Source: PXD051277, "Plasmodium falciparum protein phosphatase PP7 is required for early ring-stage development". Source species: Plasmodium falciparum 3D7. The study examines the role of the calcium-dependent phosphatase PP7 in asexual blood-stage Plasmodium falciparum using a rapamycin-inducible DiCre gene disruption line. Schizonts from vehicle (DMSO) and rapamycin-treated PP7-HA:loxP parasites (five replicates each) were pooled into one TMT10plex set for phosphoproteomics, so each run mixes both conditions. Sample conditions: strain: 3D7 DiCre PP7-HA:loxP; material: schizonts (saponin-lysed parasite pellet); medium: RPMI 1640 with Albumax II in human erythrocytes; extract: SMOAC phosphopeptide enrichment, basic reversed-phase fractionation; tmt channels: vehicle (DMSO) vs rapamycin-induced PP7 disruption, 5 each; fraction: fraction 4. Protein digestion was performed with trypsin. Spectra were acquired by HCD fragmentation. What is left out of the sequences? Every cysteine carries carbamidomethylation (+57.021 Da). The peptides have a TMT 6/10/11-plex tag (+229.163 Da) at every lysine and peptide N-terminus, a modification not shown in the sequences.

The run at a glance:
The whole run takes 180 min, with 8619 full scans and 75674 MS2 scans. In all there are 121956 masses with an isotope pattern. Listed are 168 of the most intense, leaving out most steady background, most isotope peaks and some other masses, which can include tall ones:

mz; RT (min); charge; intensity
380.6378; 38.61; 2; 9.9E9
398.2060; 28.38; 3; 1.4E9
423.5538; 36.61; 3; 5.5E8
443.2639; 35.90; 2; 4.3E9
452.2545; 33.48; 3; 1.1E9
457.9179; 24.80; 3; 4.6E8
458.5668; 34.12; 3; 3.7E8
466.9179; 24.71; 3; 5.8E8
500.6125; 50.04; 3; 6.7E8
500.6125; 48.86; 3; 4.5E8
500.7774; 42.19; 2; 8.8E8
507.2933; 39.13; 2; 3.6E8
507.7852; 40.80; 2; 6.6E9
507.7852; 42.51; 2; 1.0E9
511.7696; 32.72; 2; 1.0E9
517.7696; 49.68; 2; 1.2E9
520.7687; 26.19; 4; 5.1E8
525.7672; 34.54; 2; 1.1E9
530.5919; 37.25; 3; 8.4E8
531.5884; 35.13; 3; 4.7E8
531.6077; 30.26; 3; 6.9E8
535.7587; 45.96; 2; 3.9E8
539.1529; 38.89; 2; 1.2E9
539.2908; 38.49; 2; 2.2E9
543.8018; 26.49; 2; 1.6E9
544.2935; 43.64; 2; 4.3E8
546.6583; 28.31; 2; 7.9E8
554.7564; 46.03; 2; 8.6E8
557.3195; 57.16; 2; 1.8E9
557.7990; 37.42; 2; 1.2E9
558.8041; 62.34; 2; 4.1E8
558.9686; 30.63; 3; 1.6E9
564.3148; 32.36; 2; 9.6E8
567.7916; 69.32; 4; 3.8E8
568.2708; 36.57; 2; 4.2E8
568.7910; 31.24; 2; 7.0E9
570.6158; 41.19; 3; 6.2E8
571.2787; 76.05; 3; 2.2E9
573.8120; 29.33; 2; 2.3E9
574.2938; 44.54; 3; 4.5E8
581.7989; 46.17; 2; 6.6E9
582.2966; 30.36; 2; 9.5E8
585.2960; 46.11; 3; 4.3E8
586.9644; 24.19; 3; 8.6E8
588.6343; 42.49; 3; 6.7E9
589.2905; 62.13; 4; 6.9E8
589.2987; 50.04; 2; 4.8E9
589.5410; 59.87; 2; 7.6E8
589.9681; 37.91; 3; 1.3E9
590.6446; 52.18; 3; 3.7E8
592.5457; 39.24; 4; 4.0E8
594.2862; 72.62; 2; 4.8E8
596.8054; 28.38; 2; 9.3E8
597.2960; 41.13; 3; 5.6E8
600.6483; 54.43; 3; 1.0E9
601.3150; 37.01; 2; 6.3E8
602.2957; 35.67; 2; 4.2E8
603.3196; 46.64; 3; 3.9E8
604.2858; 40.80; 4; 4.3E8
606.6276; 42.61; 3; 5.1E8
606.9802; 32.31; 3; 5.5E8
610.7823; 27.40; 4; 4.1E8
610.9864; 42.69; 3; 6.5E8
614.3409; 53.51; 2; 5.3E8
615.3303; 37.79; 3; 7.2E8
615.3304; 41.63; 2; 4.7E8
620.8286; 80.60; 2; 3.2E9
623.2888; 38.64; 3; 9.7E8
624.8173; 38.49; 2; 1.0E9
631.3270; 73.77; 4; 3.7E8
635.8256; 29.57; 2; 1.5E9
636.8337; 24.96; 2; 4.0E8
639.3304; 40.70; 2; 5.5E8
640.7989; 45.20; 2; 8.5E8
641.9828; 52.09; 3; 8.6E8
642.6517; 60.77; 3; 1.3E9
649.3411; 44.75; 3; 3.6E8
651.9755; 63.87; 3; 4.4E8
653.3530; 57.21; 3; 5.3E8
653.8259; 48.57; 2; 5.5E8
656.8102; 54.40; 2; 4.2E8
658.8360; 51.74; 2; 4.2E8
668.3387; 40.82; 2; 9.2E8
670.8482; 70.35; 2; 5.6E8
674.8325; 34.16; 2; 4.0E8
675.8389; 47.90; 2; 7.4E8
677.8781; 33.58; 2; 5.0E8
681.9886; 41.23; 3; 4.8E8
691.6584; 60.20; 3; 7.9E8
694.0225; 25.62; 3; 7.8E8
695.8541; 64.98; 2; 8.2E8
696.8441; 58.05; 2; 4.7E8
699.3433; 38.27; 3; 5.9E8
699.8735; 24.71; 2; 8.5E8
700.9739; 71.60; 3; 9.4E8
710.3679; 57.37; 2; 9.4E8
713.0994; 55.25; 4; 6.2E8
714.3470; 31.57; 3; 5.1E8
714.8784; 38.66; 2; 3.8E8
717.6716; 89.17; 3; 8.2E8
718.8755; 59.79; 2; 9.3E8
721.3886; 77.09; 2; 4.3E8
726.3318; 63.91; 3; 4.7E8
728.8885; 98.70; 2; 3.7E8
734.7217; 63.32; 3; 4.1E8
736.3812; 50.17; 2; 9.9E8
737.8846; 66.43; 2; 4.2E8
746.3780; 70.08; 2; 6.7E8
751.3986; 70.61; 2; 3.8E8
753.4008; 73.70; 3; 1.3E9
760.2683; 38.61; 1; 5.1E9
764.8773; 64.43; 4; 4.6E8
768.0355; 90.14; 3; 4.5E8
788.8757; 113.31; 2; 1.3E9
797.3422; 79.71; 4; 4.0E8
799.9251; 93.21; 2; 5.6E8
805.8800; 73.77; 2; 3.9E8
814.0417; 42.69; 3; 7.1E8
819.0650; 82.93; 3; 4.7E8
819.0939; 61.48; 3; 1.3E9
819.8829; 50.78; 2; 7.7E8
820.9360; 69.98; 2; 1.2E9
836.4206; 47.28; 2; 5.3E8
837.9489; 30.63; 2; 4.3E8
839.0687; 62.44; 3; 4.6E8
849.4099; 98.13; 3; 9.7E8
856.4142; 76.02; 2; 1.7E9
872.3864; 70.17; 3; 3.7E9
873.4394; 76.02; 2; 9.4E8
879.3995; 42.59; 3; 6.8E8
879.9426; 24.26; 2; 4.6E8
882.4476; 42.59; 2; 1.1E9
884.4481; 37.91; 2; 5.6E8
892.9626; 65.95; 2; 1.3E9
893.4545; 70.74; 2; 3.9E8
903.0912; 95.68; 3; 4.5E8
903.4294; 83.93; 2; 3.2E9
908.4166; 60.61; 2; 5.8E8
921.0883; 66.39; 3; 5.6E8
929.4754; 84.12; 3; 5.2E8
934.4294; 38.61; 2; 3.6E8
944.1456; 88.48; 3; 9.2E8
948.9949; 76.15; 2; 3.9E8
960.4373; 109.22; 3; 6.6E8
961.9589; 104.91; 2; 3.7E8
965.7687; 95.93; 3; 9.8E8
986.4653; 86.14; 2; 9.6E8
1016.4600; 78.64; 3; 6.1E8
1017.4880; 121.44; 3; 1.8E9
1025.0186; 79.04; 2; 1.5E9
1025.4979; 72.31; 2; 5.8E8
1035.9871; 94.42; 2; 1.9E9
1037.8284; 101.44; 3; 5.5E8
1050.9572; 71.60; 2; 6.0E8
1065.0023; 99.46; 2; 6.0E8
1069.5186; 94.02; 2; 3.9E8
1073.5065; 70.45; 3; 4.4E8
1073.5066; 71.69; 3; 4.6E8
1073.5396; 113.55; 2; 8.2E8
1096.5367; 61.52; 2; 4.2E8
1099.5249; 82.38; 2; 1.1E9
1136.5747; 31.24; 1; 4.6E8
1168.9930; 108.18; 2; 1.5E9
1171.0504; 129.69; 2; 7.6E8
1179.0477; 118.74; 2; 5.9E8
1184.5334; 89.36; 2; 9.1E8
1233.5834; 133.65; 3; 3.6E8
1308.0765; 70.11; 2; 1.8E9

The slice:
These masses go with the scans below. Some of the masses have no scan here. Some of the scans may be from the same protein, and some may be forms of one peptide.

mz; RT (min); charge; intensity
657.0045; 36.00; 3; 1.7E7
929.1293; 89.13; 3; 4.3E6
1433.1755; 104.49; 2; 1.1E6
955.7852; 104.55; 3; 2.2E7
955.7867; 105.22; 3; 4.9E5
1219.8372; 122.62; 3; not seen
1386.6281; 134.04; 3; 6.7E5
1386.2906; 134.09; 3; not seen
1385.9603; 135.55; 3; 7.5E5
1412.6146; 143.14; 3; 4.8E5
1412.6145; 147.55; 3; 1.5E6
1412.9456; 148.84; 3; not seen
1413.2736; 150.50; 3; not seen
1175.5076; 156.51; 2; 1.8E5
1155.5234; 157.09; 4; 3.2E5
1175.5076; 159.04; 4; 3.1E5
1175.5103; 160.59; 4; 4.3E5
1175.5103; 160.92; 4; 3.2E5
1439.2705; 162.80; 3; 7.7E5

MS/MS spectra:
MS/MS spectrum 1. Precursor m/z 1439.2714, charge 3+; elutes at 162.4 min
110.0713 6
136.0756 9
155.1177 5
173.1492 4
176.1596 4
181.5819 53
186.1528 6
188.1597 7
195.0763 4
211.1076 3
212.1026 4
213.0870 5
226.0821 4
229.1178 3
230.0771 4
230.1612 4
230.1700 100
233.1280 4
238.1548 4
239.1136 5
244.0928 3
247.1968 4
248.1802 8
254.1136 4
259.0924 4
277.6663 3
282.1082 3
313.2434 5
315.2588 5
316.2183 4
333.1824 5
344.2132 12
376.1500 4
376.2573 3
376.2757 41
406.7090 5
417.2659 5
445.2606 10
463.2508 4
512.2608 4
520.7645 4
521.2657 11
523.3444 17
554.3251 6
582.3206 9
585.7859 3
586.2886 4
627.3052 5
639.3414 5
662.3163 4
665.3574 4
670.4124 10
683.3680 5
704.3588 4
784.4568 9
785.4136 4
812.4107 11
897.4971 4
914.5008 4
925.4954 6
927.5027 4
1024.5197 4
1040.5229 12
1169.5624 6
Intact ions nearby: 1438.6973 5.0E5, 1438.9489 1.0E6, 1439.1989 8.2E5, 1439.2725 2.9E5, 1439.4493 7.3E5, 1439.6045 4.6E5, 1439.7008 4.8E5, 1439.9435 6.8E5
Peptide: NTHTELDETSIQNNLDS[+79.9663]PYDDDS[+79.9663]ES[+79.9663]LENFFK
Reliability: 15%
Lower-ranked matches: NTHTELDETS[+79.9663]IQNNLDS[+79.9663]PYDDDSES[+79.9663]LENFFK (confidence 10%); NTHTELDETS[+79.9663]IQNNLDS[+79.9663]PYDDDS[+79.9663]ESLENFFK (confidence 10%); NTHTELDET[+79.9663]SIQNNLDS[+79.9663]PYDDDSES[+79.9663]LENFFK (confidence 10%)
Ion assignments (best match):
mz,ion
230.1700,intact tag
376.2757,y1
523.3444,y2
1040.5229,b7
344.2132,b1
812.4107,b5
445.2606,b2
670.4124,y3
582.3206,b3
784.4568,y4
136.0756,Y immonium
925.4954,b6
554.3251,a3
110.0713,H immonium
1169.5624,b8
406.7090,b5++
417.2659,a2
683.3680,b4
333.1824,b4-H2O++
463.2508,b6++
520.7645,b7++
316.2183,a1
376.1500,int PYD
897.4971,a6
665.3574,b4-H2O

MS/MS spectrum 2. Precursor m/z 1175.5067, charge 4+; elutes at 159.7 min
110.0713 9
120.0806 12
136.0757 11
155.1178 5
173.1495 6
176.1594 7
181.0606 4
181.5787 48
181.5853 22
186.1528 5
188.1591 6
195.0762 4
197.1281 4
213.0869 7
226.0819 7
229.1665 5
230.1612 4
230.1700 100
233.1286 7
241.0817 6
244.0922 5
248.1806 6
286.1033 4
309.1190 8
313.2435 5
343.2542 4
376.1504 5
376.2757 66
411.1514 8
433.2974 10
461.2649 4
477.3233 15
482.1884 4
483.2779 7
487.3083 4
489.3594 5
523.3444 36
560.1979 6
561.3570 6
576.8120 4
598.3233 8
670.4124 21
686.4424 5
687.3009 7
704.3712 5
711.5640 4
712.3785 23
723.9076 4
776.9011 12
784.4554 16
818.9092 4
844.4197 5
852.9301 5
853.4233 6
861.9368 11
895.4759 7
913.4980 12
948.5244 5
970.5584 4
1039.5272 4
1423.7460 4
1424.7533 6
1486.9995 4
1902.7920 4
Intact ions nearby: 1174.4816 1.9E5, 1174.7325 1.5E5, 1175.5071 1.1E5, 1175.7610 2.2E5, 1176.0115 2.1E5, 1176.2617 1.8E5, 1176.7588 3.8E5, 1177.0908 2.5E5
Peptide: LNRNTHTELDETS[+79.9663]IQNNLDS[+79.9663]PYDDDS[+79.9663]ESLENFFK
Reliability: 20%
Lower-ranked matches: LNRNTHTELDETS[+79.9663]IQNNLDS[+79.9663]PYDDDSES[+79.9663]LENFFK (confidence 15%); LNRNTHTELDET[+79.9663]SIQNNLDS[+79.9663]PYDDDS[+79.9663]ESLENFFK (confidence 10%); LNRNTHTELDET[+79.9663]SIQNNLDS[+79.9663]PYDDDSES[+79.9663]LENFFK (confidence 10%)
Ion assignments (best match):
mz,ion
230.1700,intact tag
376.2757,y1
523.3444,y2
712.3785,b10++
670.4124,y3
784.4554,y4
120.0806,F immonium
913.4980,y5
776.9011,b11++
136.0757,Y immonium
861.9368,b13-H3PO4++
110.0713,H immonium
598.3233,b8++
483.2779,b6++
226.0819,int EN-H2O
1424.7533,b10 M+1
948.5244,b6-NH3
244.0922,int EN
376.1504,int PYD
1423.7460,b10
1039.5272,b16-H3PO4++
818.9092,b12-NH3++
343.2542,b1

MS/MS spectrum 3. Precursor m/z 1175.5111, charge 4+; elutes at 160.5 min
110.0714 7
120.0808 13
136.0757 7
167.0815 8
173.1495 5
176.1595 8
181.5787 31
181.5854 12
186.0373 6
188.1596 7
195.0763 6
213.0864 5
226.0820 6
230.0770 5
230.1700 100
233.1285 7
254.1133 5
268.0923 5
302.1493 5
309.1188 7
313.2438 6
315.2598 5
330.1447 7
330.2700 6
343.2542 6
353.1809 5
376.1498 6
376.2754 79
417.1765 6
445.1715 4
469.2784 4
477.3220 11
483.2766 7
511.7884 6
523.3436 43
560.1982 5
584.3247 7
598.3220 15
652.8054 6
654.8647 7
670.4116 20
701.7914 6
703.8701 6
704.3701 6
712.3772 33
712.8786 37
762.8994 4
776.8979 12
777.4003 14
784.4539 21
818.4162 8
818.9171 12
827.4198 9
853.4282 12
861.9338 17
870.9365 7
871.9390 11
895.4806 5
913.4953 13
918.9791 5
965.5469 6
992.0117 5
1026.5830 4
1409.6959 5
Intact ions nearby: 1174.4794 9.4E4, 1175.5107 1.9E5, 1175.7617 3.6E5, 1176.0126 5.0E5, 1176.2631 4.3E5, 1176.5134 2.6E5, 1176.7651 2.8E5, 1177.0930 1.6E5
Peptide: LNRNTHTELDETS[+79.9663]IQNNLDS[+79.9663]PYDDDS[+79.9663]ESLENFFK
Reliability: 10%
Lower-ranked matches: LNRNTHTELDETS[+79.9663]IQNNLDS[+79.9663]PYDDDSES[+79.9663]LENFFK (confidence 10%); LNRNTHTELDETSIQNNLDS[+79.9663]PYDDDS[+79.9663]ES[+79.9663]LENFFK (confidence 10%); LNRNTHTELDETS[+79.9663]IQNNLDS[+79.9663]PY[+79.9663]DDDSESLENFFK (confidence 10%)
Ion assignments (best match):
mz,ion
230.1700,intact tag
376.2754,y1
523.3436,y2
712.8786,b10++ M+1
712.3772,b10++
784.4539,y4
670.4116,y3
861.9338,b13-H3PO4++
598.3220,b8++
777.4003,b11++ M+1
913.4953,y5
120.0808,F immonium
818.9171,b12-H2O++ M+1
776.8979,b11++
827.4198,b12++
818.4162,b12-H2O++
136.0757,Y immonium
110.0714,H immonium
654.8647,b9++
483.2766,b6++
343.2542,b1
704.3701,b10-NH3++ M+1
965.5469,b6
703.8701,b10-NH3++
376.1498,int PYD
315.2598,a1
895.4806,y5-H2O
1026.5830,y6

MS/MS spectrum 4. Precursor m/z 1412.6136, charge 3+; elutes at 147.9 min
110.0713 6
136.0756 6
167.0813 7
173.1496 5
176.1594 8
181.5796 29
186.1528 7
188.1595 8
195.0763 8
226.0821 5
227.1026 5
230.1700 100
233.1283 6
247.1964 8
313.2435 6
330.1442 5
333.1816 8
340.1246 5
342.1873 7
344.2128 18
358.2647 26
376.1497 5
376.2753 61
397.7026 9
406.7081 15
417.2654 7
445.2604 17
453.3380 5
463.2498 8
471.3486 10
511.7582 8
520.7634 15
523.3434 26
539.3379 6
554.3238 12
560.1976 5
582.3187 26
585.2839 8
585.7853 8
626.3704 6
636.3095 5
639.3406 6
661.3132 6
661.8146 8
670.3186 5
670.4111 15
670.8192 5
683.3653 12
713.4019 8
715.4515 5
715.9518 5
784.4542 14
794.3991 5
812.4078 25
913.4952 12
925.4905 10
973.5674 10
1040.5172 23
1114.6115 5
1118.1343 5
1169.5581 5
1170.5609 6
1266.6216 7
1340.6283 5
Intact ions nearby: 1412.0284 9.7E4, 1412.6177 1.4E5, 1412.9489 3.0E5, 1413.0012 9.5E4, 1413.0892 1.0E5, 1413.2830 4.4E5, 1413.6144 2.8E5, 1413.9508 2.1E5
Peptide: NTHTELDETS[+79.9663]IQNNLDS[+79.9663]PYDDDSESLENFFK
Reliability: 30%
Lower-ranked matches: NTHTELDET[+79.9663]SIQNNLDS[+79.9663]PYDDDSESLENFFK (confidence 20%); NTHTELDETS[+79.9663]IQNNLDSPYDDDS[+79.9663]ESLENFFK (confidence 5%); NTHTELDETSIQNNLDS[+79.9663]PYDDDS[+79.9663]ESLENFFK (confidence 5%)
Ion assignments (best match):
mz,ion
230.1700,intact tag
376.2753,y1
358.2647,y1-H2O
523.3434,y2
582.3187,b3
812.4078,b5
1040.5172,b7
344.2128,b1
445.2604,b2
406.7081,b5++
520.7634,b7++
670.4111,y3
784.4542,y4
913.4952,y5
554.3238,a3
683.3653,b4
925.4905,b6
397.7026,b5-H2O++
333.1816,b4-H2O++
463.2498,b6++
511.7582,b7-H2O++
585.7853,b8++ M+1
585.2839,b8++
417.2654,a2
342.1873,b4++
1170.5609,b8 M+1
136.0756,Y immonium
110.0713,H immonium
670.8192,b10-H3PO4++ M+1
1169.5581,b8
670.3186,b10-H3PO4++
376.1497,int PYD
794.3991,b5-H2O

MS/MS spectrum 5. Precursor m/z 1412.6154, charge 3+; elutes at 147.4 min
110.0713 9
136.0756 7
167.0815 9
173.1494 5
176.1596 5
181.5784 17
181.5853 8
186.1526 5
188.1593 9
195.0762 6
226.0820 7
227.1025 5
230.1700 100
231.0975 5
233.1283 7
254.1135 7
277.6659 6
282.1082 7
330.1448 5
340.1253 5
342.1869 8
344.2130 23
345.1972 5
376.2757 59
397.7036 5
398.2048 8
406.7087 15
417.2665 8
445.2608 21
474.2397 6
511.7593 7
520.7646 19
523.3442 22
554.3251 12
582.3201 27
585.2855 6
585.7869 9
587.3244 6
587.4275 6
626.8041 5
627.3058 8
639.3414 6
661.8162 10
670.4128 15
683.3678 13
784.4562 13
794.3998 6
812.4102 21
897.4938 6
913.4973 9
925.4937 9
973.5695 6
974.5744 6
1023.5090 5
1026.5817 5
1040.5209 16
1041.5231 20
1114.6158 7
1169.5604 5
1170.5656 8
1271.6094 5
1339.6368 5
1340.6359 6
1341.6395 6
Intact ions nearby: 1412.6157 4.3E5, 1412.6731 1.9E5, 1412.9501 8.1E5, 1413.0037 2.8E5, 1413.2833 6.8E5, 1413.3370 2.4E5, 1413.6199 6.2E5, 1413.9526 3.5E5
Peptide: NTHTELDET[+79.9663]SIQNNLDS[+79.9663]PYDDDSESLENFFK
Reliability: 40%
Lower-ranked matches: NTHTELDETS[+79.9663]IQNNLDS[+79.9663]PYDDDSESLENFFK (confidence 10%); NTHTELDET[+79.9663]SIQNNLDSPYDDDS[+79.9663]ESLENFFK (confidence 10%); NTHTELDETSIQNNLDS[+79.9663]PYDDDS[+79.9663]ESLENFFK (confidence 5%)
Ion assignments (best match):
mz,ion
230.1700,intact tag
376.2757,y1
582.3201,b3
344.2130,b1
523.3442,y2
812.4102,b5
445.2608,b2
1041.5231,b7 M+1
520.7646,b7++
1040.5209,b7
406.7087,b5++
670.4128,y3
784.4562,y4
683.3678,b4
554.3251,a3
925.4937,b6
110.0713,H immonium
913.4973,y5
585.7869,b8++ M+1
342.1869,b4++
417.2665,a2
511.7593,b7-H2O++
136.0756,Y immonium
794.3998,b5-H2O
585.2855,b8++
1341.6395,b10-H3PO4 M+2
1340.6359,b10-H3PO4 M+1
897.4938,a6
1026.5817,y6
1169.5604,b8
397.7036,b5-H2O++
626.8041,b9-H3PO4++
1339.6368,b10-H3PO4
231.0975,int TE

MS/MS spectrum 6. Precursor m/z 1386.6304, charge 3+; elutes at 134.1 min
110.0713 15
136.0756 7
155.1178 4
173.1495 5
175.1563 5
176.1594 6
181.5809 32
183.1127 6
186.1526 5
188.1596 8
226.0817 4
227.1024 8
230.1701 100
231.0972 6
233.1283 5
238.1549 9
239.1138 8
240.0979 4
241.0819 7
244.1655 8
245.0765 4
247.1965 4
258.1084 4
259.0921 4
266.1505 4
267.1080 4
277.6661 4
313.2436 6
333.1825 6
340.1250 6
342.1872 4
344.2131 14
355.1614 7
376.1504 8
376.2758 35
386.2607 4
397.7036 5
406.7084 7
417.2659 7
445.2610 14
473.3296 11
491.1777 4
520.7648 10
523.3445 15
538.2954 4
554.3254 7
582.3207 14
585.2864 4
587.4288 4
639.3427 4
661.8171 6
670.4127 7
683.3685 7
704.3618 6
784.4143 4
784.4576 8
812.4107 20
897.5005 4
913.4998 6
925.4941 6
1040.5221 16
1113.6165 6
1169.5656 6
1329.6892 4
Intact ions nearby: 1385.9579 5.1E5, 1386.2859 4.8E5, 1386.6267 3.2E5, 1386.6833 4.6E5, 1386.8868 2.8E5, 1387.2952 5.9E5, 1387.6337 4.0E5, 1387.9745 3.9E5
Peptide: NTHTELDETSIQNNLDS[+79.9663]PYDDDSESLENFFK picked at isotope +2
Reliability: 70%
Lower-ranked matches: NTHTELDETS[+79.9663]IQNNLDSPYDDDSESLENFFK picked at isotope +2 (confidence 10%); NTHTELDETSIQNNLDSPY[+79.9663]DDDSESLENFFK picked at isotope +2 (confidence 5%); NTHTELDET[+79.9663]SIQNNLDSPYDDDSESLENFFK picked at isotope +2 (confidence 5%)
Ion assignments (best match):
mz,ion
230.1701,intact tag
376.2758,y1
812.4107,b5
1040.5221,b7
523.3445,y2
110.0713,H immonium
582.3207,b3
445.2610,b2
344.2131,b1
520.7648,b7++
376.1504,int PYD
239.1138,int TH
784.4576,y4
670.4127,y3
406.7084,b5++
417.2659,a2
136.0756,Y immonium
554.3254,a3
683.3685,b4
1113.6165,y7
925.4941,b6
913.4998,y5
333.1825,b4-H2O++
231.0972,int TE
1169.5656,b8
397.7036,b5-H2O++
491.1777,int PYDD
342.1872,b4++
784.4143,a5
585.2864,b8++
897.5005,a6
245.0765,int DE
1329.6892,y9

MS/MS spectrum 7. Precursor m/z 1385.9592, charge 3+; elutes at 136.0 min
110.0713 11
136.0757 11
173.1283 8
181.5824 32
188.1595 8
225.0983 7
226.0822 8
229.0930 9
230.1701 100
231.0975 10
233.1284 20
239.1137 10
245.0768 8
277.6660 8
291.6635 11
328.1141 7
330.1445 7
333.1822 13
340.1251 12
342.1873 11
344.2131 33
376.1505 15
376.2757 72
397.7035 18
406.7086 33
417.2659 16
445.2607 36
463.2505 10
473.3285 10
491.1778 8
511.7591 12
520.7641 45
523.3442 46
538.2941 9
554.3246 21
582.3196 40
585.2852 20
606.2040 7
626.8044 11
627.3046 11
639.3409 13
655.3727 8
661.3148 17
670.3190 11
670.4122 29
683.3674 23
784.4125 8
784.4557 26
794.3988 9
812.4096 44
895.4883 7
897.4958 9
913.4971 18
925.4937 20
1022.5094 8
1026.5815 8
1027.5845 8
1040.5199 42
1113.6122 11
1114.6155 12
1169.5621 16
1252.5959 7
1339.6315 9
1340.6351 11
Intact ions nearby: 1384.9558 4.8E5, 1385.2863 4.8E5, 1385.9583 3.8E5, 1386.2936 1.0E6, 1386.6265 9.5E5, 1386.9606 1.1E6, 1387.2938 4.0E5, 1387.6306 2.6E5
Peptide: NTHTELDET[+79.9663]SIQNNLDSPYDDDSESLENFFK
Reliability: 80%
Lower-ranked matches: NTHTELDETS[+79.9663]IQNNLDSPYDDDSESLENFFK (confidence 10%); NTHTELDETSIQNNLDS[+79.9663]PYDDDSESLENFFK (confidence 5%)
Ion assignments (best match):
mz,ion
230.1701,intact tag
376.2757,y1
523.3442,y2
520.7641,b7++
812.4096,b5
1040.5199,b7
582.3196,b3
445.2607,b2
344.2131,b1
406.7086,b5++
670.4122,y3
784.4557,y4
683.3674,b4
554.3246,a3
585.2852,b8++
925.4937,b6
913.4971,y5
397.7035,b5-H2O++
417.2659,a2
1169.5621,b8
376.1505,int PYD
333.1822,b4-H2O++
511.7591,b7-H2O++
1114.6155,y7 M+1
627.3046,b9-H3PO4++ M+1
136.0757,Y immonium
110.0713,H immonium
626.8044,b9-H3PO4++
670.3190,b10-H3PO4++
1113.6122,y7
1340.6351,b10-H3PO4 M+1
342.1873,b4++
291.6635,b3++
231.0975,int TE
463.2505,b6++
239.1137,int TH
794.3988,b5-H2O
229.0930,int NN
897.4958,a6
1339.6315,b10-H3PO4
784.4125,a5
655.3727,a4
1022.5094,b7-H2O
1027.5845,y6 M+1
491.1778,int PYDD
1026.5815,y6
245.0768,int DE
895.4883,y5-H2O
606.2040,int PYDDD
1252.5959,b9-H3PO4

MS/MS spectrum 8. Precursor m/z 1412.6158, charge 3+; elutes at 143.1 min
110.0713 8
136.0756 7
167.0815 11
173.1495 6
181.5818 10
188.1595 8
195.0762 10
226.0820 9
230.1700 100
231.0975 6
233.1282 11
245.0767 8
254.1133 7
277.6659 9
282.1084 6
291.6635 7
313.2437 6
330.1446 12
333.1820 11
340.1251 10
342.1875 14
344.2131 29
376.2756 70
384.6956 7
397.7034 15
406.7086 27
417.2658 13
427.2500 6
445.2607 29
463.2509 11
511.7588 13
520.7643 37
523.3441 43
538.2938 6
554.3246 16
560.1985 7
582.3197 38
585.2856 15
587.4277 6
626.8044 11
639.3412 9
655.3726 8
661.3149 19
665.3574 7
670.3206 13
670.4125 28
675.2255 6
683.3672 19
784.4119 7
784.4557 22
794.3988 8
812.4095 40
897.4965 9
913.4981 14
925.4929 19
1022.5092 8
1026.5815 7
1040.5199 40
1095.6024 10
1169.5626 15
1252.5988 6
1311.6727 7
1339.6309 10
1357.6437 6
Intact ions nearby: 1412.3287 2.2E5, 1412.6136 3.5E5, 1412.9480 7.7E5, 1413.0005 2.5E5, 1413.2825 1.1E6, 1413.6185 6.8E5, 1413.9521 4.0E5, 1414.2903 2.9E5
Peptide: NTHTELDET[+79.9663]SIQNNLDSPYDDDSES[+79.9663]LENFFK
Reliability: 50%
Lower-ranked matches: NTHTELDETSIQNNLDS[+79.9663]PYDDDSES[+79.9663]LENFFK (confidence 20%); NTHTELDETS[+79.9663]IQNNLDSPYDDDSES[+79.9663]LENFFK (confidence 5%); NTHTELDET[+79.9663]SIQNNLDSPYDDDS[+79.9663]ESLENFFK (confidence 5%)
Ion assignments (best match):
mz,ion
230.1700,intact tag
376.2756,y1
523.3441,y2
812.4095,b5
1040.5199,b7
582.3197,b3
520.7643,b7++
445.2607,b2
344.2131,b1
670.4125,y3
406.7086,b5++
784.4557,y4
683.3672,b4
925.4929,b6
554.3246,a3
585.2856,b8++
397.7034,b5-H2O++
1169.5626,b8
913.4981,y5
342.1875,b4++
417.2658,a2
670.3206,b10-H3PO4++
511.7588,b7-H2O++
333.1820,b4-H2O++
626.8044,b9-H3PO4++
463.2509,b6++
1095.6024,y7-H3PO4
1339.6309,b10-H3PO4
897.4965,a6
110.0713,H immonium
1022.5092,b7-H2O
655.3726,a4
794.3988,b5-H2O
245.0767,int DE
784.4119,a5
1026.5815,y6
665.3574,b4-H2O
291.6635,b3++
1311.6727,y9-H3PO4
136.0756,Y immonium
1252.5988,b9-H3PO4
231.0975,int TE
427.2500,b2-H2O

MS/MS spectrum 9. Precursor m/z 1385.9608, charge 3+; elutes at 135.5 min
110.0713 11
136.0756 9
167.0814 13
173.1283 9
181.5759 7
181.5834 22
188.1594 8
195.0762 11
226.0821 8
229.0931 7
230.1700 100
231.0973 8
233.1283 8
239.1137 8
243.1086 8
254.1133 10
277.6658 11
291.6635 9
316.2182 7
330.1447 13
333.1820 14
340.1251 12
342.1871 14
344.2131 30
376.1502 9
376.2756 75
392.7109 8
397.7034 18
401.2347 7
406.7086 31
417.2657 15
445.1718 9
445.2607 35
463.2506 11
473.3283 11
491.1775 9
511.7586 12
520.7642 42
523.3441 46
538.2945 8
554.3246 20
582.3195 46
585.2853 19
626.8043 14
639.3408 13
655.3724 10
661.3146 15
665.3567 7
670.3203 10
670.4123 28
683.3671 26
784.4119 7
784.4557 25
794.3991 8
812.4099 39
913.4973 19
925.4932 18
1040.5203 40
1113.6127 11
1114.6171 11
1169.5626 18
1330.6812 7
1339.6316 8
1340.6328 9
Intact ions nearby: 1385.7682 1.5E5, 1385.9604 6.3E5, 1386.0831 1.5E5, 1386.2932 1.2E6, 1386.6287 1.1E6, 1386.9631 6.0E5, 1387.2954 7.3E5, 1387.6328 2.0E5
Peptide: NTHTELDET[+79.9663]SIQNNLDSPYDDDSESLENFFK
Reliability: 70%
Lower-ranked matches: NTHTELDETSIQNNLDSPYDDDS[+79.9663]ESLENFFK (confidence 10%); NTHTELDETS[+79.9663]IQNNLDSPYDDDSESLENFFK (confidence 10%); NTHTELDETSIQNNLDS[+79.9663]PYDDDSESLENFFK (confidence 5%)
Ion assignments (best match):
mz,ion
230.1700,intact tag
376.2756,y1
523.3441,y2
582.3195,b3
520.7642,b7++
1040.5203,b7
812.4099,b5
445.2607,b2
406.7086,b5++
344.2131,b1
670.4123,y3
683.3671,b4
784.4557,y4
554.3246,a3
913.4973,y5
585.2853,b8++
1169.5626,b8
925.4932,b6
397.7034,b5-H2O++
417.2657,a2
333.1820,b4-H2O++
626.8043,b9-H3PO4++
342.1871,b4++
511.7586,b7-H2O++
1114.6171,y7 M+1
1113.6127,y7
463.2506,b6++
110.0713,H immonium
655.3724,a4
670.3203,b10-H3PO4++
291.6635,b3++
136.0756,Y immonium
376.1502,int PYD
1340.6328,b10-H3PO4 M+1
491.1775,int PYDD
231.0973,int TE
794.3991,b5-H2O
243.1086,int QN
1339.6316,b10-H3PO4
239.1137,int TH
229.0931,int NN
316.2182,a1
784.4119,a5

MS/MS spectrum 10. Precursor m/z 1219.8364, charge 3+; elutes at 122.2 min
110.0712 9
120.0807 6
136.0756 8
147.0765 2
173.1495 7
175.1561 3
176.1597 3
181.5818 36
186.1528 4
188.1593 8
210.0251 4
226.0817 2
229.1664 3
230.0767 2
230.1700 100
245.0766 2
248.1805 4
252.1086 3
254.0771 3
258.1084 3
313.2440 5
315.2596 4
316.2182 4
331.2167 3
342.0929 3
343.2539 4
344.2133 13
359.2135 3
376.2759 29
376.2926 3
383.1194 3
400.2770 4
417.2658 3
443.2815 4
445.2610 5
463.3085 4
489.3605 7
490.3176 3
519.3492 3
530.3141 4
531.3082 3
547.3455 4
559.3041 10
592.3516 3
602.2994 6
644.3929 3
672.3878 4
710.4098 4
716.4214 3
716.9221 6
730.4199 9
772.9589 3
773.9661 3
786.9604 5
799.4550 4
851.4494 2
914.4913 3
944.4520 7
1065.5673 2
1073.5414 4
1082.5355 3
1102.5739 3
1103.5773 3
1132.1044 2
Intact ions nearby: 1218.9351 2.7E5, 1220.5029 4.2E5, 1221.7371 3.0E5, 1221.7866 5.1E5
Peptide: NTNINQSTKLPTEDNVEDFS[+79.9663]M[+15.9949]S[+79.9663]S[+79.9663]DEQ
Reliability: 30%
Lower-ranked matches: NTNINQSTKLPT[+79.9663]EDNVEDFS[+79.9663]M[+15.9949]SS[+79.9663]DEQ (confidence 20%); NTNINQSTKLPT[+79.9663]EDNVEDFSM[+15.9949]S[+79.9663]S[+79.9663]DEQ (confidence 20%); NTNINQSTKLPT[+79.9663]EDNVEDFS[+79.9663]M[+15.9949]S[+79.9663]SDEQ (confidence 15%)
Ion assignments (best match):
mz,ion
230.1700,intact tag
344.2133,b1
559.3041,b3
730.4199,b9++
120.0807,F immonium
445.2610,b2
786.9604,b10++
316.2182,a1
672.3878,b4
258.1084,y2-H2O
644.3929,a4
1103.5773,b8 M+1
417.2658,a2
1102.5739,b8
914.4913,b6
531.3082,a3
147.0765,y1

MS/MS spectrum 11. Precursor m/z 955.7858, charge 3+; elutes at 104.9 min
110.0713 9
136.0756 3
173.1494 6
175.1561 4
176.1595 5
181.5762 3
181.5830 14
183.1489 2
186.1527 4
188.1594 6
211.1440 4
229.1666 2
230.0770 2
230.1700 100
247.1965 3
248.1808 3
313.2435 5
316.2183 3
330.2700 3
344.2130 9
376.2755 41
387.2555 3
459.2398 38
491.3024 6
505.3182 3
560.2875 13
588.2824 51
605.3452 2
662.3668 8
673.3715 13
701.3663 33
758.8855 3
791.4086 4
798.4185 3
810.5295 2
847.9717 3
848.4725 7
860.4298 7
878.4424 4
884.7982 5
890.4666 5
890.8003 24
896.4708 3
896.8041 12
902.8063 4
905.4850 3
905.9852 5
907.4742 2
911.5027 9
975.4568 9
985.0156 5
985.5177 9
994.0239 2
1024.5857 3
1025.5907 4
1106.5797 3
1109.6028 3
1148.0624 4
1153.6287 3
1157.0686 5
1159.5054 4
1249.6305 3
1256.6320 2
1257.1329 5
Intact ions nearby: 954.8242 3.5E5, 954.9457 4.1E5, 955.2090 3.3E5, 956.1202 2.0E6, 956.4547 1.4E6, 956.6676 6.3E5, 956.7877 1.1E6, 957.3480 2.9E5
Peptide: NDEIPLIEKS[+79.9663]DDS[+79.9663]EGNDK
Reliability: 99%
Ion assignments:
mz,ion
230.1700,intact tag
588.2824,b3
376.2755,y1
459.2398,b2
701.3663,b4
560.2875,a3
673.3715,a4
975.4568,y7-H3PO4
344.2130,b1
911.5027,b6
662.3668,y4
860.4298,y6-H3PO4
491.3024,y2
905.9852,b12-H3PO4++ M+1
791.4086,y5
211.1440,int IP
1025.5907,b7 M+1
316.2183,a1
905.4850,b12-H3PO4++
798.4185,b5
1153.6287,b8
1024.5857,b7
847.9717,b11-H3PO4++
810.5295,int PLIEK
605.3452,y3
183.1489,int IP-CO
230.0770,int ND

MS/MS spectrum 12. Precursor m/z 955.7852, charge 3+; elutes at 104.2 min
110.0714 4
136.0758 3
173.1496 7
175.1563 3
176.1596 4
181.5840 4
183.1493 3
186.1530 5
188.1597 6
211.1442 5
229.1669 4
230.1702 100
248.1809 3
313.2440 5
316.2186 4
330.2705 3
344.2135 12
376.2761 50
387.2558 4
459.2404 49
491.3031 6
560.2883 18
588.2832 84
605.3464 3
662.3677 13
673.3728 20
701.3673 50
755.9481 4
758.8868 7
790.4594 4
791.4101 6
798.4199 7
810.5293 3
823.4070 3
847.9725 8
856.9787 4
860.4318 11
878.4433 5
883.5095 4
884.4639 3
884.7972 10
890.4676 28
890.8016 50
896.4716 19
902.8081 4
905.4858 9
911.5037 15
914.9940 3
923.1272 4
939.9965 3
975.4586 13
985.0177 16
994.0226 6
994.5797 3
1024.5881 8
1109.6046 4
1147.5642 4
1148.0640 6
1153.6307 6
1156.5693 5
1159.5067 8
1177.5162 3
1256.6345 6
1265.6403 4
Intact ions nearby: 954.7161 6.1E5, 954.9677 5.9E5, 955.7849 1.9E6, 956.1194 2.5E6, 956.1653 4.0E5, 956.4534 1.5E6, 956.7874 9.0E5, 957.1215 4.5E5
The same precursor as scan 11. The peaks in common include scan 11's b6, b7, b8, y1, y2, y3, y4 and y5.
Peptide: NDEIPLIEKS[+79.9663]DDS[+79.9663]EGNDK
Reliability: 99%
Ion assignments:
mz,ion
230.1702,intact tag
588.2832,b3
701.3673,b4
376.2761,y1
459.2404,b2
673.3728,a4
560.2883,a3
911.5037,b6
662.3677,y4
975.4586,y7-H3PO4
344.2135,b1
860.4318,y6-H3PO4
905.4858,b12-H3PO4++
847.9725,b11-H3PO4++
1024.5881,b7
798.4199,b5
1153.6307,b8
491.3031,y2
791.4101,y5
211.1442,int IP
755.9481,b9++
883.5095,a6
316.2186,a1
790.4594,b10-H3PO4++
923.1272,precursor-H3PO4+++
183.1493,int IP-CO
810.5293,int PLIEK
605.3464,y3

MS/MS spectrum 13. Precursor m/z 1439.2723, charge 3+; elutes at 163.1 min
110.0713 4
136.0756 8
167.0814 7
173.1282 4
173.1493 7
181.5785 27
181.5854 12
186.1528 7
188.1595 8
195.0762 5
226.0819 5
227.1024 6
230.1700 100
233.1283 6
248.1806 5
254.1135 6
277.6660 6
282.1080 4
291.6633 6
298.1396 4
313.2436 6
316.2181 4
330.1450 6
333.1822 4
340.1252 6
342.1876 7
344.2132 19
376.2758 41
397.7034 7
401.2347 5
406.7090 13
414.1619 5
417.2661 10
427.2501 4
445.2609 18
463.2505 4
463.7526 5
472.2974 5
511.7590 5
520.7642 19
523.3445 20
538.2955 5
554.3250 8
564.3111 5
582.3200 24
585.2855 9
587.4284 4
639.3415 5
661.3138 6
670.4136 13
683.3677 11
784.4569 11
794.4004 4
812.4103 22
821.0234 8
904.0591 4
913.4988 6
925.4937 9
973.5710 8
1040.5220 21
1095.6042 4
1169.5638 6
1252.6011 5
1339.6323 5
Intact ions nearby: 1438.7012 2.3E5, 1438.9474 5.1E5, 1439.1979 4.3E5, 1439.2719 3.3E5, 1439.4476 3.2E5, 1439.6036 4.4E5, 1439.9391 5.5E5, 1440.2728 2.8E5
Peptide: NTHTELDETSIQNNLDS[+79.9663]PYDDDS[+79.9663]ES[+79.9663]LENFFK
Reliability: 15%
Lower-ranked matches: NTHTELDETS[+79.9663]IQNNLDS[+79.9663]PYDDDSES[+79.9663]LENFFK (confidence 10%); NTHTELDET[+79.9663]SIQNNLDS[+79.9663]PYDDDSES[+79.9663]LENFFK (confidence 10%); NTHTELDETS[+79.9663]IQNNLDS[+79.9663]PYDDDS[+79.9663]ESLENFFK (confidence 5%)
Ion assignments (best match):
mz,ion
230.1700,intact tag
376.2758,y1
582.3200,b3
812.4103,b5
1040.5220,b7
523.3445,y2
520.7642,b7++
344.2132,b1
445.2609,b2
670.4136,y3
406.7090,b5++
784.4569,y4
683.3677,b4
417.2661,a2
925.4937,b6
585.2855,b8++
554.3250,a3
136.0756,Y immonium
397.7034,b5-H2O++
342.1876,b4++
913.4988,y5
1169.5638,b8
291.6633,b3++
564.3111,b3-H2O
1252.6011,b9-H2O
1339.6323,b10-H2O
511.7590,b7-H2O++
463.7526,b6++ M+1
463.2505,b6++
333.1822,b4-H2O++
427.2501,b2-H2O
794.4004,b5-H2O
316.2181,a1
110.0713,H immonium
1095.6042,y7-H3PO4

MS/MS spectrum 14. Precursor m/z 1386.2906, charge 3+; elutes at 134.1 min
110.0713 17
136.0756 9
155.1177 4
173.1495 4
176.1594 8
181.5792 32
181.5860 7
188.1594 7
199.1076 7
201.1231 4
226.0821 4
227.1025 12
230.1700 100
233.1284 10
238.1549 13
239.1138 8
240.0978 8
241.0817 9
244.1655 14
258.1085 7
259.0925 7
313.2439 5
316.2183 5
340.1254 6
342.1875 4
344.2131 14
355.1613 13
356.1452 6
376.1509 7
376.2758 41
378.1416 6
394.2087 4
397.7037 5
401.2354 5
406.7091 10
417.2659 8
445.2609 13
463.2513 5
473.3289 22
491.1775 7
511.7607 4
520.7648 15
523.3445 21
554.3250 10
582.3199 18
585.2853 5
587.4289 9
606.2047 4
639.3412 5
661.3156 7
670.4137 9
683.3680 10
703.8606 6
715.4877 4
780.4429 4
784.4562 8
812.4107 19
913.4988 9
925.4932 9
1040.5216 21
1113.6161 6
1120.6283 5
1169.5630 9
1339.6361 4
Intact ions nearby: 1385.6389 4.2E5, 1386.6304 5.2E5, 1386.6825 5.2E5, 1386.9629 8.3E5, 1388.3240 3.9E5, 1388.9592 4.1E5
Peptide: NTHTELDETSIQNNLDS[+79.9663]PYDDDSESLENFFK picked at isotope +1
Reliability: 50%
Lower-ranked matches: NTHTELDETS[+79.9663]IQNNLDSPYDDDSESLENFFK picked at isotope +1 (confidence 15%); NTHTELDETSIQNNLDSPYDDDS[+79.9663]ESLENFFK picked at isotope +1 (confidence 15%); NTHTELDET[+79.9663]SIQNNLDSPYDDDSESLENFFK picked at isotope +1 (confidence 10%)
Ion assignments (best match):
mz,ion
230.1700,intact tag
376.2758,y1
1040.5216,b7
523.3445,y2
812.4107,b5
582.3199,b3
110.0713,H immonium
520.7648,b7++
344.2131,b1
445.2609,b2
406.7091,b5++
683.3680,b4
554.3250,a3
1169.5630,b8
670.4137,y3
925.4932,b6
136.0756,Y immonium
913.4988,y5
784.4562,y4
239.1138,int TH
417.2659,a2
376.1509,int PYD
491.1775,int PYDD
1113.6161,y7
463.2513,b6++
397.7037,b5-H2O++
585.2853,b8++
316.2183,a1
342.1875,b4++
1339.6361,b10-H2O
606.2047,int PYDDD
511.7607,b7-H2O++
201.1231,int SI

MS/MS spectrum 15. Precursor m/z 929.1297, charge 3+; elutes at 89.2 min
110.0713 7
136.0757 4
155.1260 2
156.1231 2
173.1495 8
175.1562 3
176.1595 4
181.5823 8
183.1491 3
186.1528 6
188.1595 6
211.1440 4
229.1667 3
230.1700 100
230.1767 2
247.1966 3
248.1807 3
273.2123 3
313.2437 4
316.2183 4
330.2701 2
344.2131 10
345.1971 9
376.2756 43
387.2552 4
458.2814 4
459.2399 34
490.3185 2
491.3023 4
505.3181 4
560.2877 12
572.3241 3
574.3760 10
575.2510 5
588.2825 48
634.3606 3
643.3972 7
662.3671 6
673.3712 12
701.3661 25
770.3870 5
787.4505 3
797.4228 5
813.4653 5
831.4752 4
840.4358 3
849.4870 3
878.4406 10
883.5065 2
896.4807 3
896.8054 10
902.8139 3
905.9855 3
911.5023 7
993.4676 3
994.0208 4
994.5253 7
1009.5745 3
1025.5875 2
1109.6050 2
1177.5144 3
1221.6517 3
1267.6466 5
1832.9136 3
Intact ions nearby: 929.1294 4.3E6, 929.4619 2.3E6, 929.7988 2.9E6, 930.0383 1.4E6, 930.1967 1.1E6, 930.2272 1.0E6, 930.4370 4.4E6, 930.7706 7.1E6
Compared with scan 12, the neutral mass is about 79.97 Da lighter. Recurring here: that scan's b1, b2, b3, b4, b6, y1, y2 and y4.
Peptide: NDEIPLIEKS[+79.9663]DDSEGNDK
Reliability: 99%
Ion assignments:
mz,ion
230.1700,intact tag
588.2825,b3
376.2756,y1
459.2399,b2
701.3661,b4
560.2877,a3
673.3712,a4
344.2131,b1
878.4406,y6
911.5023,b6
994.5253,y14-H3PO4++ M+1
662.3671,y4
994.0208,y14-H3PO4++
211.1440,int IP
316.2183,a1
491.3023,y2
183.1491,int IP-CO
993.4676,y7
1177.5144,y9-H3PO4
883.5065,a6

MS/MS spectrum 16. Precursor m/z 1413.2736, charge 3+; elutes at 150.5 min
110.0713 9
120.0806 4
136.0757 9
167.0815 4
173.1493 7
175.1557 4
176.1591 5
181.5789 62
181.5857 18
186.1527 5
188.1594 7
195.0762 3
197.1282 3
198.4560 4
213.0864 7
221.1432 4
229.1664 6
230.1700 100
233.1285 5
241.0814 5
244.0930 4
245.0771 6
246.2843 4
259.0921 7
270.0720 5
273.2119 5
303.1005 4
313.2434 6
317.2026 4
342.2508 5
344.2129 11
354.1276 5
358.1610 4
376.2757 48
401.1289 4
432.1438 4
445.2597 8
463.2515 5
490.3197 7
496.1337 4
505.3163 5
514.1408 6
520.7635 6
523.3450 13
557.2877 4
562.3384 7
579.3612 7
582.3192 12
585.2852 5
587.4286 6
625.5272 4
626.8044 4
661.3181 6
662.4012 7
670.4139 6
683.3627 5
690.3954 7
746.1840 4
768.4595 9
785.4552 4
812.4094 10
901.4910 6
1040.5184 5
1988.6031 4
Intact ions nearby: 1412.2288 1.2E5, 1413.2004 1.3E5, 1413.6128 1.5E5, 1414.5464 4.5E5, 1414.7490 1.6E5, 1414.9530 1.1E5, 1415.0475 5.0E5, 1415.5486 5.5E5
Peptide: NTHTELDET[+79.9663]S[+79.9663]IQN[+0.9840]NLDSPYDDDSESLENFFK picked at isotope +1
Reliability: 15%
Lower-ranked matches: NTHTELDET[+79.9663]S[+79.9663]IQNN[+0.9840]LDSPYDDDSESLENFFK picked at isotope +1 (confidence 15%); NTHTELDET[+79.9663]S[+79.9663]IQNNLDSPYDDDSESLEN[+0.9840]FFK picked at isotope +1 (confidence 15%); NTHTELDET[+79.9663]SIQNNLDS[+79.9663]PYDDDSESLENFFK picked at isotope +2 (confidence 15%)
Ion assignments (best match):
mz,ion
230.1700,intact tag
376.2757,y1
523.3450,y2
582.3192,b3
344.2129,b1
812.4094,b5
136.0757,Y immonium
110.0713,H immonium
445.2597,b2
670.4139,y3
520.7635,b7++
463.2515,b6++
683.3627,b4
585.2852,b8++
1040.5184,b7
120.0806,F immonium
626.8044,b9-H3PO4++
358.1610,int ELD

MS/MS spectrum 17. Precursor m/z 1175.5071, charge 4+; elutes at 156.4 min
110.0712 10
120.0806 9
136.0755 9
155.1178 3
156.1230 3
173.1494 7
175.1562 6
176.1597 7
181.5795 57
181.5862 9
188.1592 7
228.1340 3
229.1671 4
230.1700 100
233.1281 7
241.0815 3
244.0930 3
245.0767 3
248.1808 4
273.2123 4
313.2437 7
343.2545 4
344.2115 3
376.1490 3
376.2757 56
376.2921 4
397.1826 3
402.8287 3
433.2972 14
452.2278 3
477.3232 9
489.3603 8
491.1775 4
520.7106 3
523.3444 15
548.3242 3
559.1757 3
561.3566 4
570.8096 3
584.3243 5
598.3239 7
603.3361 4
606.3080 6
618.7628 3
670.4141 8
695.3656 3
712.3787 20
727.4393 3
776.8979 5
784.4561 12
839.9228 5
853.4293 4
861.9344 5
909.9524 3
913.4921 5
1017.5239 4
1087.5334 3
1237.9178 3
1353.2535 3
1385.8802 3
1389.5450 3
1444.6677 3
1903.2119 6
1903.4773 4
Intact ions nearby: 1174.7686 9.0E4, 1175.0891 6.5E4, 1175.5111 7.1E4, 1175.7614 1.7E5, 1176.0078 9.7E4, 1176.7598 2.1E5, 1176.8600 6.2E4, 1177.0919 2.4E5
Peptide: LNRNTHTELDETS[+79.9663]IQNNLDS[+79.9663]PYDDDSES[+79.9663]LENFFK
Reliability: 20%
Lower-ranked matches: LNRNTHTELDETS[+79.9663]IQNNLDS[+79.9663]PYDDDS[+79.9663]ESLENFFK (confidence 15%); LNRNTHTELDETS[+79.9663]IQNNLDS[+79.9663]PY[+79.9663]DDDSESLENFFK (confidence 10%); LNRNTHTELDET[+79.9663]SIQNNLDS[+79.9663]PYDDDSES[+79.9663]LENFFK (confidence 10%)
Ion assignments (best match):
mz,ion
230.1700,intact tag
376.2757,y1
712.3787,b10++
523.3444,y2
784.4561,y4
110.0712,H immonium
136.0755,Y immonium
120.0806,F immonium
670.4141,y3
598.3239,b8++
861.9344,b13-H3PO4++
913.4921,y5
776.8979,b11++
343.2545,b1
491.1775,int PYDD
376.1490,int PYD
727.4393,b4

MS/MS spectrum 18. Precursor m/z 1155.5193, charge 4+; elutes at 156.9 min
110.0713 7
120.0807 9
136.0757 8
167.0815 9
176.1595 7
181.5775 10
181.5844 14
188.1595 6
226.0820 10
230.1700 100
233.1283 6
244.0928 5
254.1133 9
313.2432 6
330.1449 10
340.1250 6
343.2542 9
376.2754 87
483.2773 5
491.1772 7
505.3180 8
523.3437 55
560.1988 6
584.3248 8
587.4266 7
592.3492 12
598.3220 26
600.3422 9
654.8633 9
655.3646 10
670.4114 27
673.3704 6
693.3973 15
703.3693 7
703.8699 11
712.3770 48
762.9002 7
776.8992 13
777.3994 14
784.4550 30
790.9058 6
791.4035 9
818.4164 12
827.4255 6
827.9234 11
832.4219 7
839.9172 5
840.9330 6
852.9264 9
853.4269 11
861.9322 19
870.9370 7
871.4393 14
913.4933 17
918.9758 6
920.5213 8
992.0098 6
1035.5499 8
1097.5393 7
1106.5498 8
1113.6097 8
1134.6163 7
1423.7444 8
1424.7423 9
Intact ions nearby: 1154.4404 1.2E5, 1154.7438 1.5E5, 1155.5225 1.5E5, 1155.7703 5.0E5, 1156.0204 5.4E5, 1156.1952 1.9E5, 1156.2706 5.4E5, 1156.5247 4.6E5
Peptide: LNRNTHTELDET[+79.9663]SIQNNLDS[+79.9663]PYDDDSESLENFFK
Reliability: 30%
Lower-ranked matches: LNRNTHTELDETS[+79.9663]IQNNLDS[+79.9663]PYDDDSESLENFFK (confidence 25%); LNRNTHTELDETSIQNNLDS[+79.9663]PYDDDS[+79.9663]ESLENFFK (confidence 10%); LNRNTHTELDETSIQNNLDS[+79.9663]PY[+79.9663]DDDSESLENFFK (confidence 5%)
Ion assignments (best match):
mz,ion
230.1700,intact tag
376.2754,y1
523.3437,y2
712.3770,b10++
784.4550,y4
670.4114,y3
598.3220,b8++
861.9322,b13-H3PO4++
913.4933,y5
777.3994,b11++ M+1
776.8992,b11++
818.4164,b12-H3PO4++
703.8699,b10-NH3++
655.3646,b9++ M+1
226.0820,int EN-H2O
654.8633,b9++
120.0807,F immonium
343.2542,b1
1424.7423,b10 M+1
1113.6097,y7
1423.7444,b10
136.0757,Y immonium
491.1772,int PYDD
703.3693,b10-H2O++
110.0713,H immonium
244.0928,int EN
483.2773,b6++

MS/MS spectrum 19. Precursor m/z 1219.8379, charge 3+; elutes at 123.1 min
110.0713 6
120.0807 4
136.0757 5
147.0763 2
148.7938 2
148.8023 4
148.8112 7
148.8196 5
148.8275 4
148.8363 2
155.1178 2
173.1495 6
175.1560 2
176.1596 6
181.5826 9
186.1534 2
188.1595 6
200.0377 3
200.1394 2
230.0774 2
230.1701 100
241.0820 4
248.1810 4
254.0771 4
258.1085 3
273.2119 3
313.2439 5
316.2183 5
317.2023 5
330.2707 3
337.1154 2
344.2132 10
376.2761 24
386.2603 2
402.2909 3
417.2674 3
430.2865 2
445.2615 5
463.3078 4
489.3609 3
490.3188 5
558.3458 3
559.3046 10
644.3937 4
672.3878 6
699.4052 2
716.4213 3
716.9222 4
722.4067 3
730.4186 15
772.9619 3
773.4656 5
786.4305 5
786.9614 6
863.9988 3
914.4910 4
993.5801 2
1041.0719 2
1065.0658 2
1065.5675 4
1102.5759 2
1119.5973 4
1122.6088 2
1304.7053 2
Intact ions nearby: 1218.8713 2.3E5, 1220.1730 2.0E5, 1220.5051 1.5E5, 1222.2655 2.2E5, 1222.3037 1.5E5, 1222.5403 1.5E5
Peptide: NTNINQSTKLPTEDNVEDFS[+79.9663]M[+15.9949]S[+79.9663]S[+79.9663]DEQ
Reliability: 65%
Lower-ranked matches: NTNINQSTKLPT[+79.9663]EDNVEDFS[+79.9663]M[+15.9949]SS[+79.9663]DEQ (confidence 5%)
Ion assignments (best match):
mz,ion
230.1701,intact tag
730.4186,b9++
344.2132,b1
559.3046,b3
786.9614,b10++
672.3878,b4
445.2615,b2
786.4305,b5
316.2183,a1
1065.5675,b15++ M+1
120.0807,F immonium
644.3937,a4
914.4910,b6
417.2674,a2
258.1085,y2-H2O
147.0763,y1
1065.0658,b15++
1102.5759,b8

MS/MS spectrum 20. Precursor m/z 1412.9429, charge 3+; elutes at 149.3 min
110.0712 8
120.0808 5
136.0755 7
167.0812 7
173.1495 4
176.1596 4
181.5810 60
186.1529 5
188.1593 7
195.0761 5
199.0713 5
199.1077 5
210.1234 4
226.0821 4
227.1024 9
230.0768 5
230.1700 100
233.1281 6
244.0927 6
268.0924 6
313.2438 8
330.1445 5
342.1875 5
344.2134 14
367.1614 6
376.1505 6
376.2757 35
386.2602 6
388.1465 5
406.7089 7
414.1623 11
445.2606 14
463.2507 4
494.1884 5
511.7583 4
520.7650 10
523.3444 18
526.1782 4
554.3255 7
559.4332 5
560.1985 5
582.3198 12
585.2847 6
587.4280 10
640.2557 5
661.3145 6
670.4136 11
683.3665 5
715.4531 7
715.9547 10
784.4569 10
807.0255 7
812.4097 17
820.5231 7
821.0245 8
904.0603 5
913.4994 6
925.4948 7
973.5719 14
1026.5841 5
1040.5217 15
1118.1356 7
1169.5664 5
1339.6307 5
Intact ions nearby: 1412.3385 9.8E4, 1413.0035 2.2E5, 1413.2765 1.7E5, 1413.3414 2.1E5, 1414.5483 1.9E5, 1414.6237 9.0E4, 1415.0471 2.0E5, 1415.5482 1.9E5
Peptide: NTHTELDETS[+79.9663]IQNNLDS[+79.9663]PYDDDSESLENFFK picked at isotope +1
Reliability: 25%
Lower-ranked matches: NTHTELDETSIQNNLDS[+79.9663]PYDDDS[+79.9663]ESLENFFK picked at isotope +1 (confidence 15%); NTHTELDET[+79.9663]SIQNNLDS[+79.9663]PYDDDSESLENFFK picked at isotope +1 (confidence 10%); NTHTELDETSIQNNLDS[+79.9663]PYDDDSES[+79.9663]LENFFK picked at isotope +1 (confidence 10%)
Ion assignments (best match):
mz,ion
230.1700,intact tag
376.2757,y1
523.3444,y2
812.4097,b5
1040.5217,b7
445.2606,b2
344.2134,b1
582.3198,b3
670.4136,y3
520.7650,b7++
784.4569,y4
110.0712,H immonium
554.3255,a3
136.0755,Y immonium
925.4948,b6
406.7089,b5++
585.2847,b8++
376.1505,int PYD
913.4994,y5
342.1875,b4++
683.3665,b4
1026.5841,y6
120.0808,F immonium
1339.6307,b10-H3PO4
1169.5664,b8
463.2507,b6++
511.7583,b7-H2O++

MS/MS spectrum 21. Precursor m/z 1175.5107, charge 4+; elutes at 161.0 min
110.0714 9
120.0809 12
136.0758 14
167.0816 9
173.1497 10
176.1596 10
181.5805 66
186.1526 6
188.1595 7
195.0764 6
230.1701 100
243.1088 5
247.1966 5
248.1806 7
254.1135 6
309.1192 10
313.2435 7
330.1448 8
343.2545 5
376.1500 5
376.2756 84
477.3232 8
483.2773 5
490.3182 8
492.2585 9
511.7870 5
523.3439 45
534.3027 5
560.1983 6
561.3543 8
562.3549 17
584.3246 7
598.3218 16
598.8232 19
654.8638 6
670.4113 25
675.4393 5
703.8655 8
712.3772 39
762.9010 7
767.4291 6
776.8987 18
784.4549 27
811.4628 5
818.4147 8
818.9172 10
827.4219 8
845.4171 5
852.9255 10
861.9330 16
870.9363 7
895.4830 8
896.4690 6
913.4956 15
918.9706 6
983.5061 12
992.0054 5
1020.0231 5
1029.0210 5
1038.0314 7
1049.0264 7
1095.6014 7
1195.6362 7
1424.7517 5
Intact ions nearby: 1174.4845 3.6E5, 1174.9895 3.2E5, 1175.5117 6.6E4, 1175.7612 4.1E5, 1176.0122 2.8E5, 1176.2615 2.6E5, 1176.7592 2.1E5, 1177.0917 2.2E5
Peptide: LNRNTHTELDETS[+79.9663]IQNNLDS[+79.9663]PYDDDSES[+79.9663]LENFFK
Reliability: 25%
Lower-ranked matches: LNRNTHTELDETSIQNNLDS[+79.9663]PYDDDS[+79.9663]ES[+79.9663]LENFFK (confidence 15%); LNRNTHTELDET[+79.9663]SIQNNLDS[+79.9663]PYDDDSES[+79.9663]LENFFK (confidence 10%); LNRNTHTELDETSIQNNLDS[+79.9663]PY[+79.9663]DDDSES[+79.9663]LENFFK (confidence 5%)
Ion assignments (best match):
mz,ion
230.1701,intact tag
376.2756,y1
523.3439,y2
712.3772,b10++
784.4549,y4
670.4113,y3
598.8232,b8++ M+1
776.8987,b11++
598.3218,b8++
861.9330,b13-H3PO4++
913.4956,y5
136.0758,Y immonium
120.0809,F immonium
818.9172,b12-H2O++ M+1
110.0714,H immonium
895.4830,y5-H2O
827.4219,b12++
818.4147,b12-H2O++
703.8655,b10-NH3++
1195.6362,b8
1095.6014,y7-H3PO4
654.8638,b9++
896.4690,y5-NH3
767.4291,y4-NH3
343.2545,b1
483.2773,b6++
376.1500,int PYD
811.4628,b5-NH3
243.1088,int QN

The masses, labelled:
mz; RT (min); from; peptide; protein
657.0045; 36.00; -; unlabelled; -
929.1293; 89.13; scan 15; NDEIPLIEKS[+79.9663]DDSEGNDK; Nucleolar complex protein 2, putative (Q8IDT3)
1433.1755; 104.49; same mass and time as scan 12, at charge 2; NDEIPLIEKS[+79.9663]DDS[+79.9663]EGNDK; Nucleolar complex protein 2, putative (Q8IDT3)
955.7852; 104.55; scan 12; NDEIPLIEKS[+79.9663]DDS[+79.9663]EGNDK; Nucleolar complex protein 2, putative (Q8IDT3)
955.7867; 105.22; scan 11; NDEIPLIEKS[+79.9663]DDS[+79.9663]EGNDK; Nucleolar complex protein 2, putative (Q8IDT3)
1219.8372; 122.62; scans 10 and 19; NTNINQSTKLPTEDNVEDFS[+79.9663]M[+15.9949]S[+79.9663]S[+79.9663]DEQ (uncertain); Nucleolar complex protein 2, putative (Q8IDT3), if the peptide is right
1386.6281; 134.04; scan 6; NTHTELDETSIQNNLDS[+79.9663]PYDDDSESLENFFK picked at isotope +2 (site uncertain); Nucleolar complex protein 2, putative (Q8IDT3)
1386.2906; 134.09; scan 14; NTHTELDETSIQNNLDS[+79.9663]PYDDDSESLENFFK picked at isotope +1 (site uncertain); Nucleolar complex protein 2, putative (Q8IDT3)
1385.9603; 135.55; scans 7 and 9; NTHTELDET[+79.9663]SIQNNLDSPYDDDSESLENFFK (site uncertain); Nucleolar complex protein 2, putative (Q8IDT3)
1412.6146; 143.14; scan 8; NTHTELDET[+79.9663]SIQNNLDSPYDDDSES[+79.9663]LENFFK (site uncertain); Nucleolar complex protein 2, putative (Q8IDT3)
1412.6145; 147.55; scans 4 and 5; NTHTELDET[+79.9663]SIQNNLDS[+79.9663]PYDDDSESLENFFK (only a guess); Nucleolar complex protein 2, putative (Q8IDT3), if the peptide is right
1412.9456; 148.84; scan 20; NTHTELDETS[+79.9663]IQNNLDS[+79.9663]PYDDDSESLENFFK picked at isotope +1 (only a guess); Nucleolar complex protein 2, putative (Q8IDT3), if the peptide is right
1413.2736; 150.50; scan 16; NTHTELDET[+79.9663]S[+79.9663]IQN[+0.9840]NLDSPYDDDSESLENFFK picked at isotope +1 (only a guess); Nucleolar complex protein 2, putative (Q8IDT3), if the peptide is right
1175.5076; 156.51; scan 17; LNRNTHTELDETS[+79.9663]IQNNLDS[+79.9663]PYDDDSES[+79.9663]LENFFK (only a guess); Nucleolar complex protein 2, putative (Q8IDT3), if the peptide is right
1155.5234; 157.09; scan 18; LNRNTHTELDET[+79.9663]SIQNNLDS[+79.9663]PYDDDSESLENFFK (only a guess); Nucleolar complex protein 2, putative (Q8IDT3), if the peptide is right
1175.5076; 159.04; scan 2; LNRNTHTELDETS[+79.9663]IQNNLDS[+79.9663]PYDDDS[+79.9663]ESLENFFK (only a guess); Nucleolar complex protein 2, putative (Q8IDT3), if the peptide is right
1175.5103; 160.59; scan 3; LNRNTHTELDETS[+79.9663]IQNNLDS[+79.9663]PYDDDS[+79.9663]ESLENFFK (only a guess); Nucleolar complex protein 2, putative (Q8IDT3), if the peptide is right
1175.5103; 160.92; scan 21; LNRNTHTELDETS[+79.9663]IQNNLDS[+79.9663]PYDDDSES[+79.9663]LENFFK (only a guess); Nucleolar complex protein 2, putative (Q8IDT3), if the peptide is right
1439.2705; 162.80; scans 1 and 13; NTHTELDETSIQNNLDS[+79.9663]PYDDDS[+79.9663]ES[+79.9663]LENFFK (only a guess); Nucleolar complex protein 2, putative (Q8IDT3), if the peptide is right

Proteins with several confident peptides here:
- Scans 6, 7, 8, 9, 10, 11, 12, 14 and 15: 3 peptides of Nucleolar complex protein 2, putative (PF3D7_1340300, Q8IDT3). These scans cover residues 102-132, 207-224 and 930-955 of its 955 residues. Scans 1, 2, 3, 4, 5, 13, 16, 17, 18, 19, 20 and 21 may belong here too.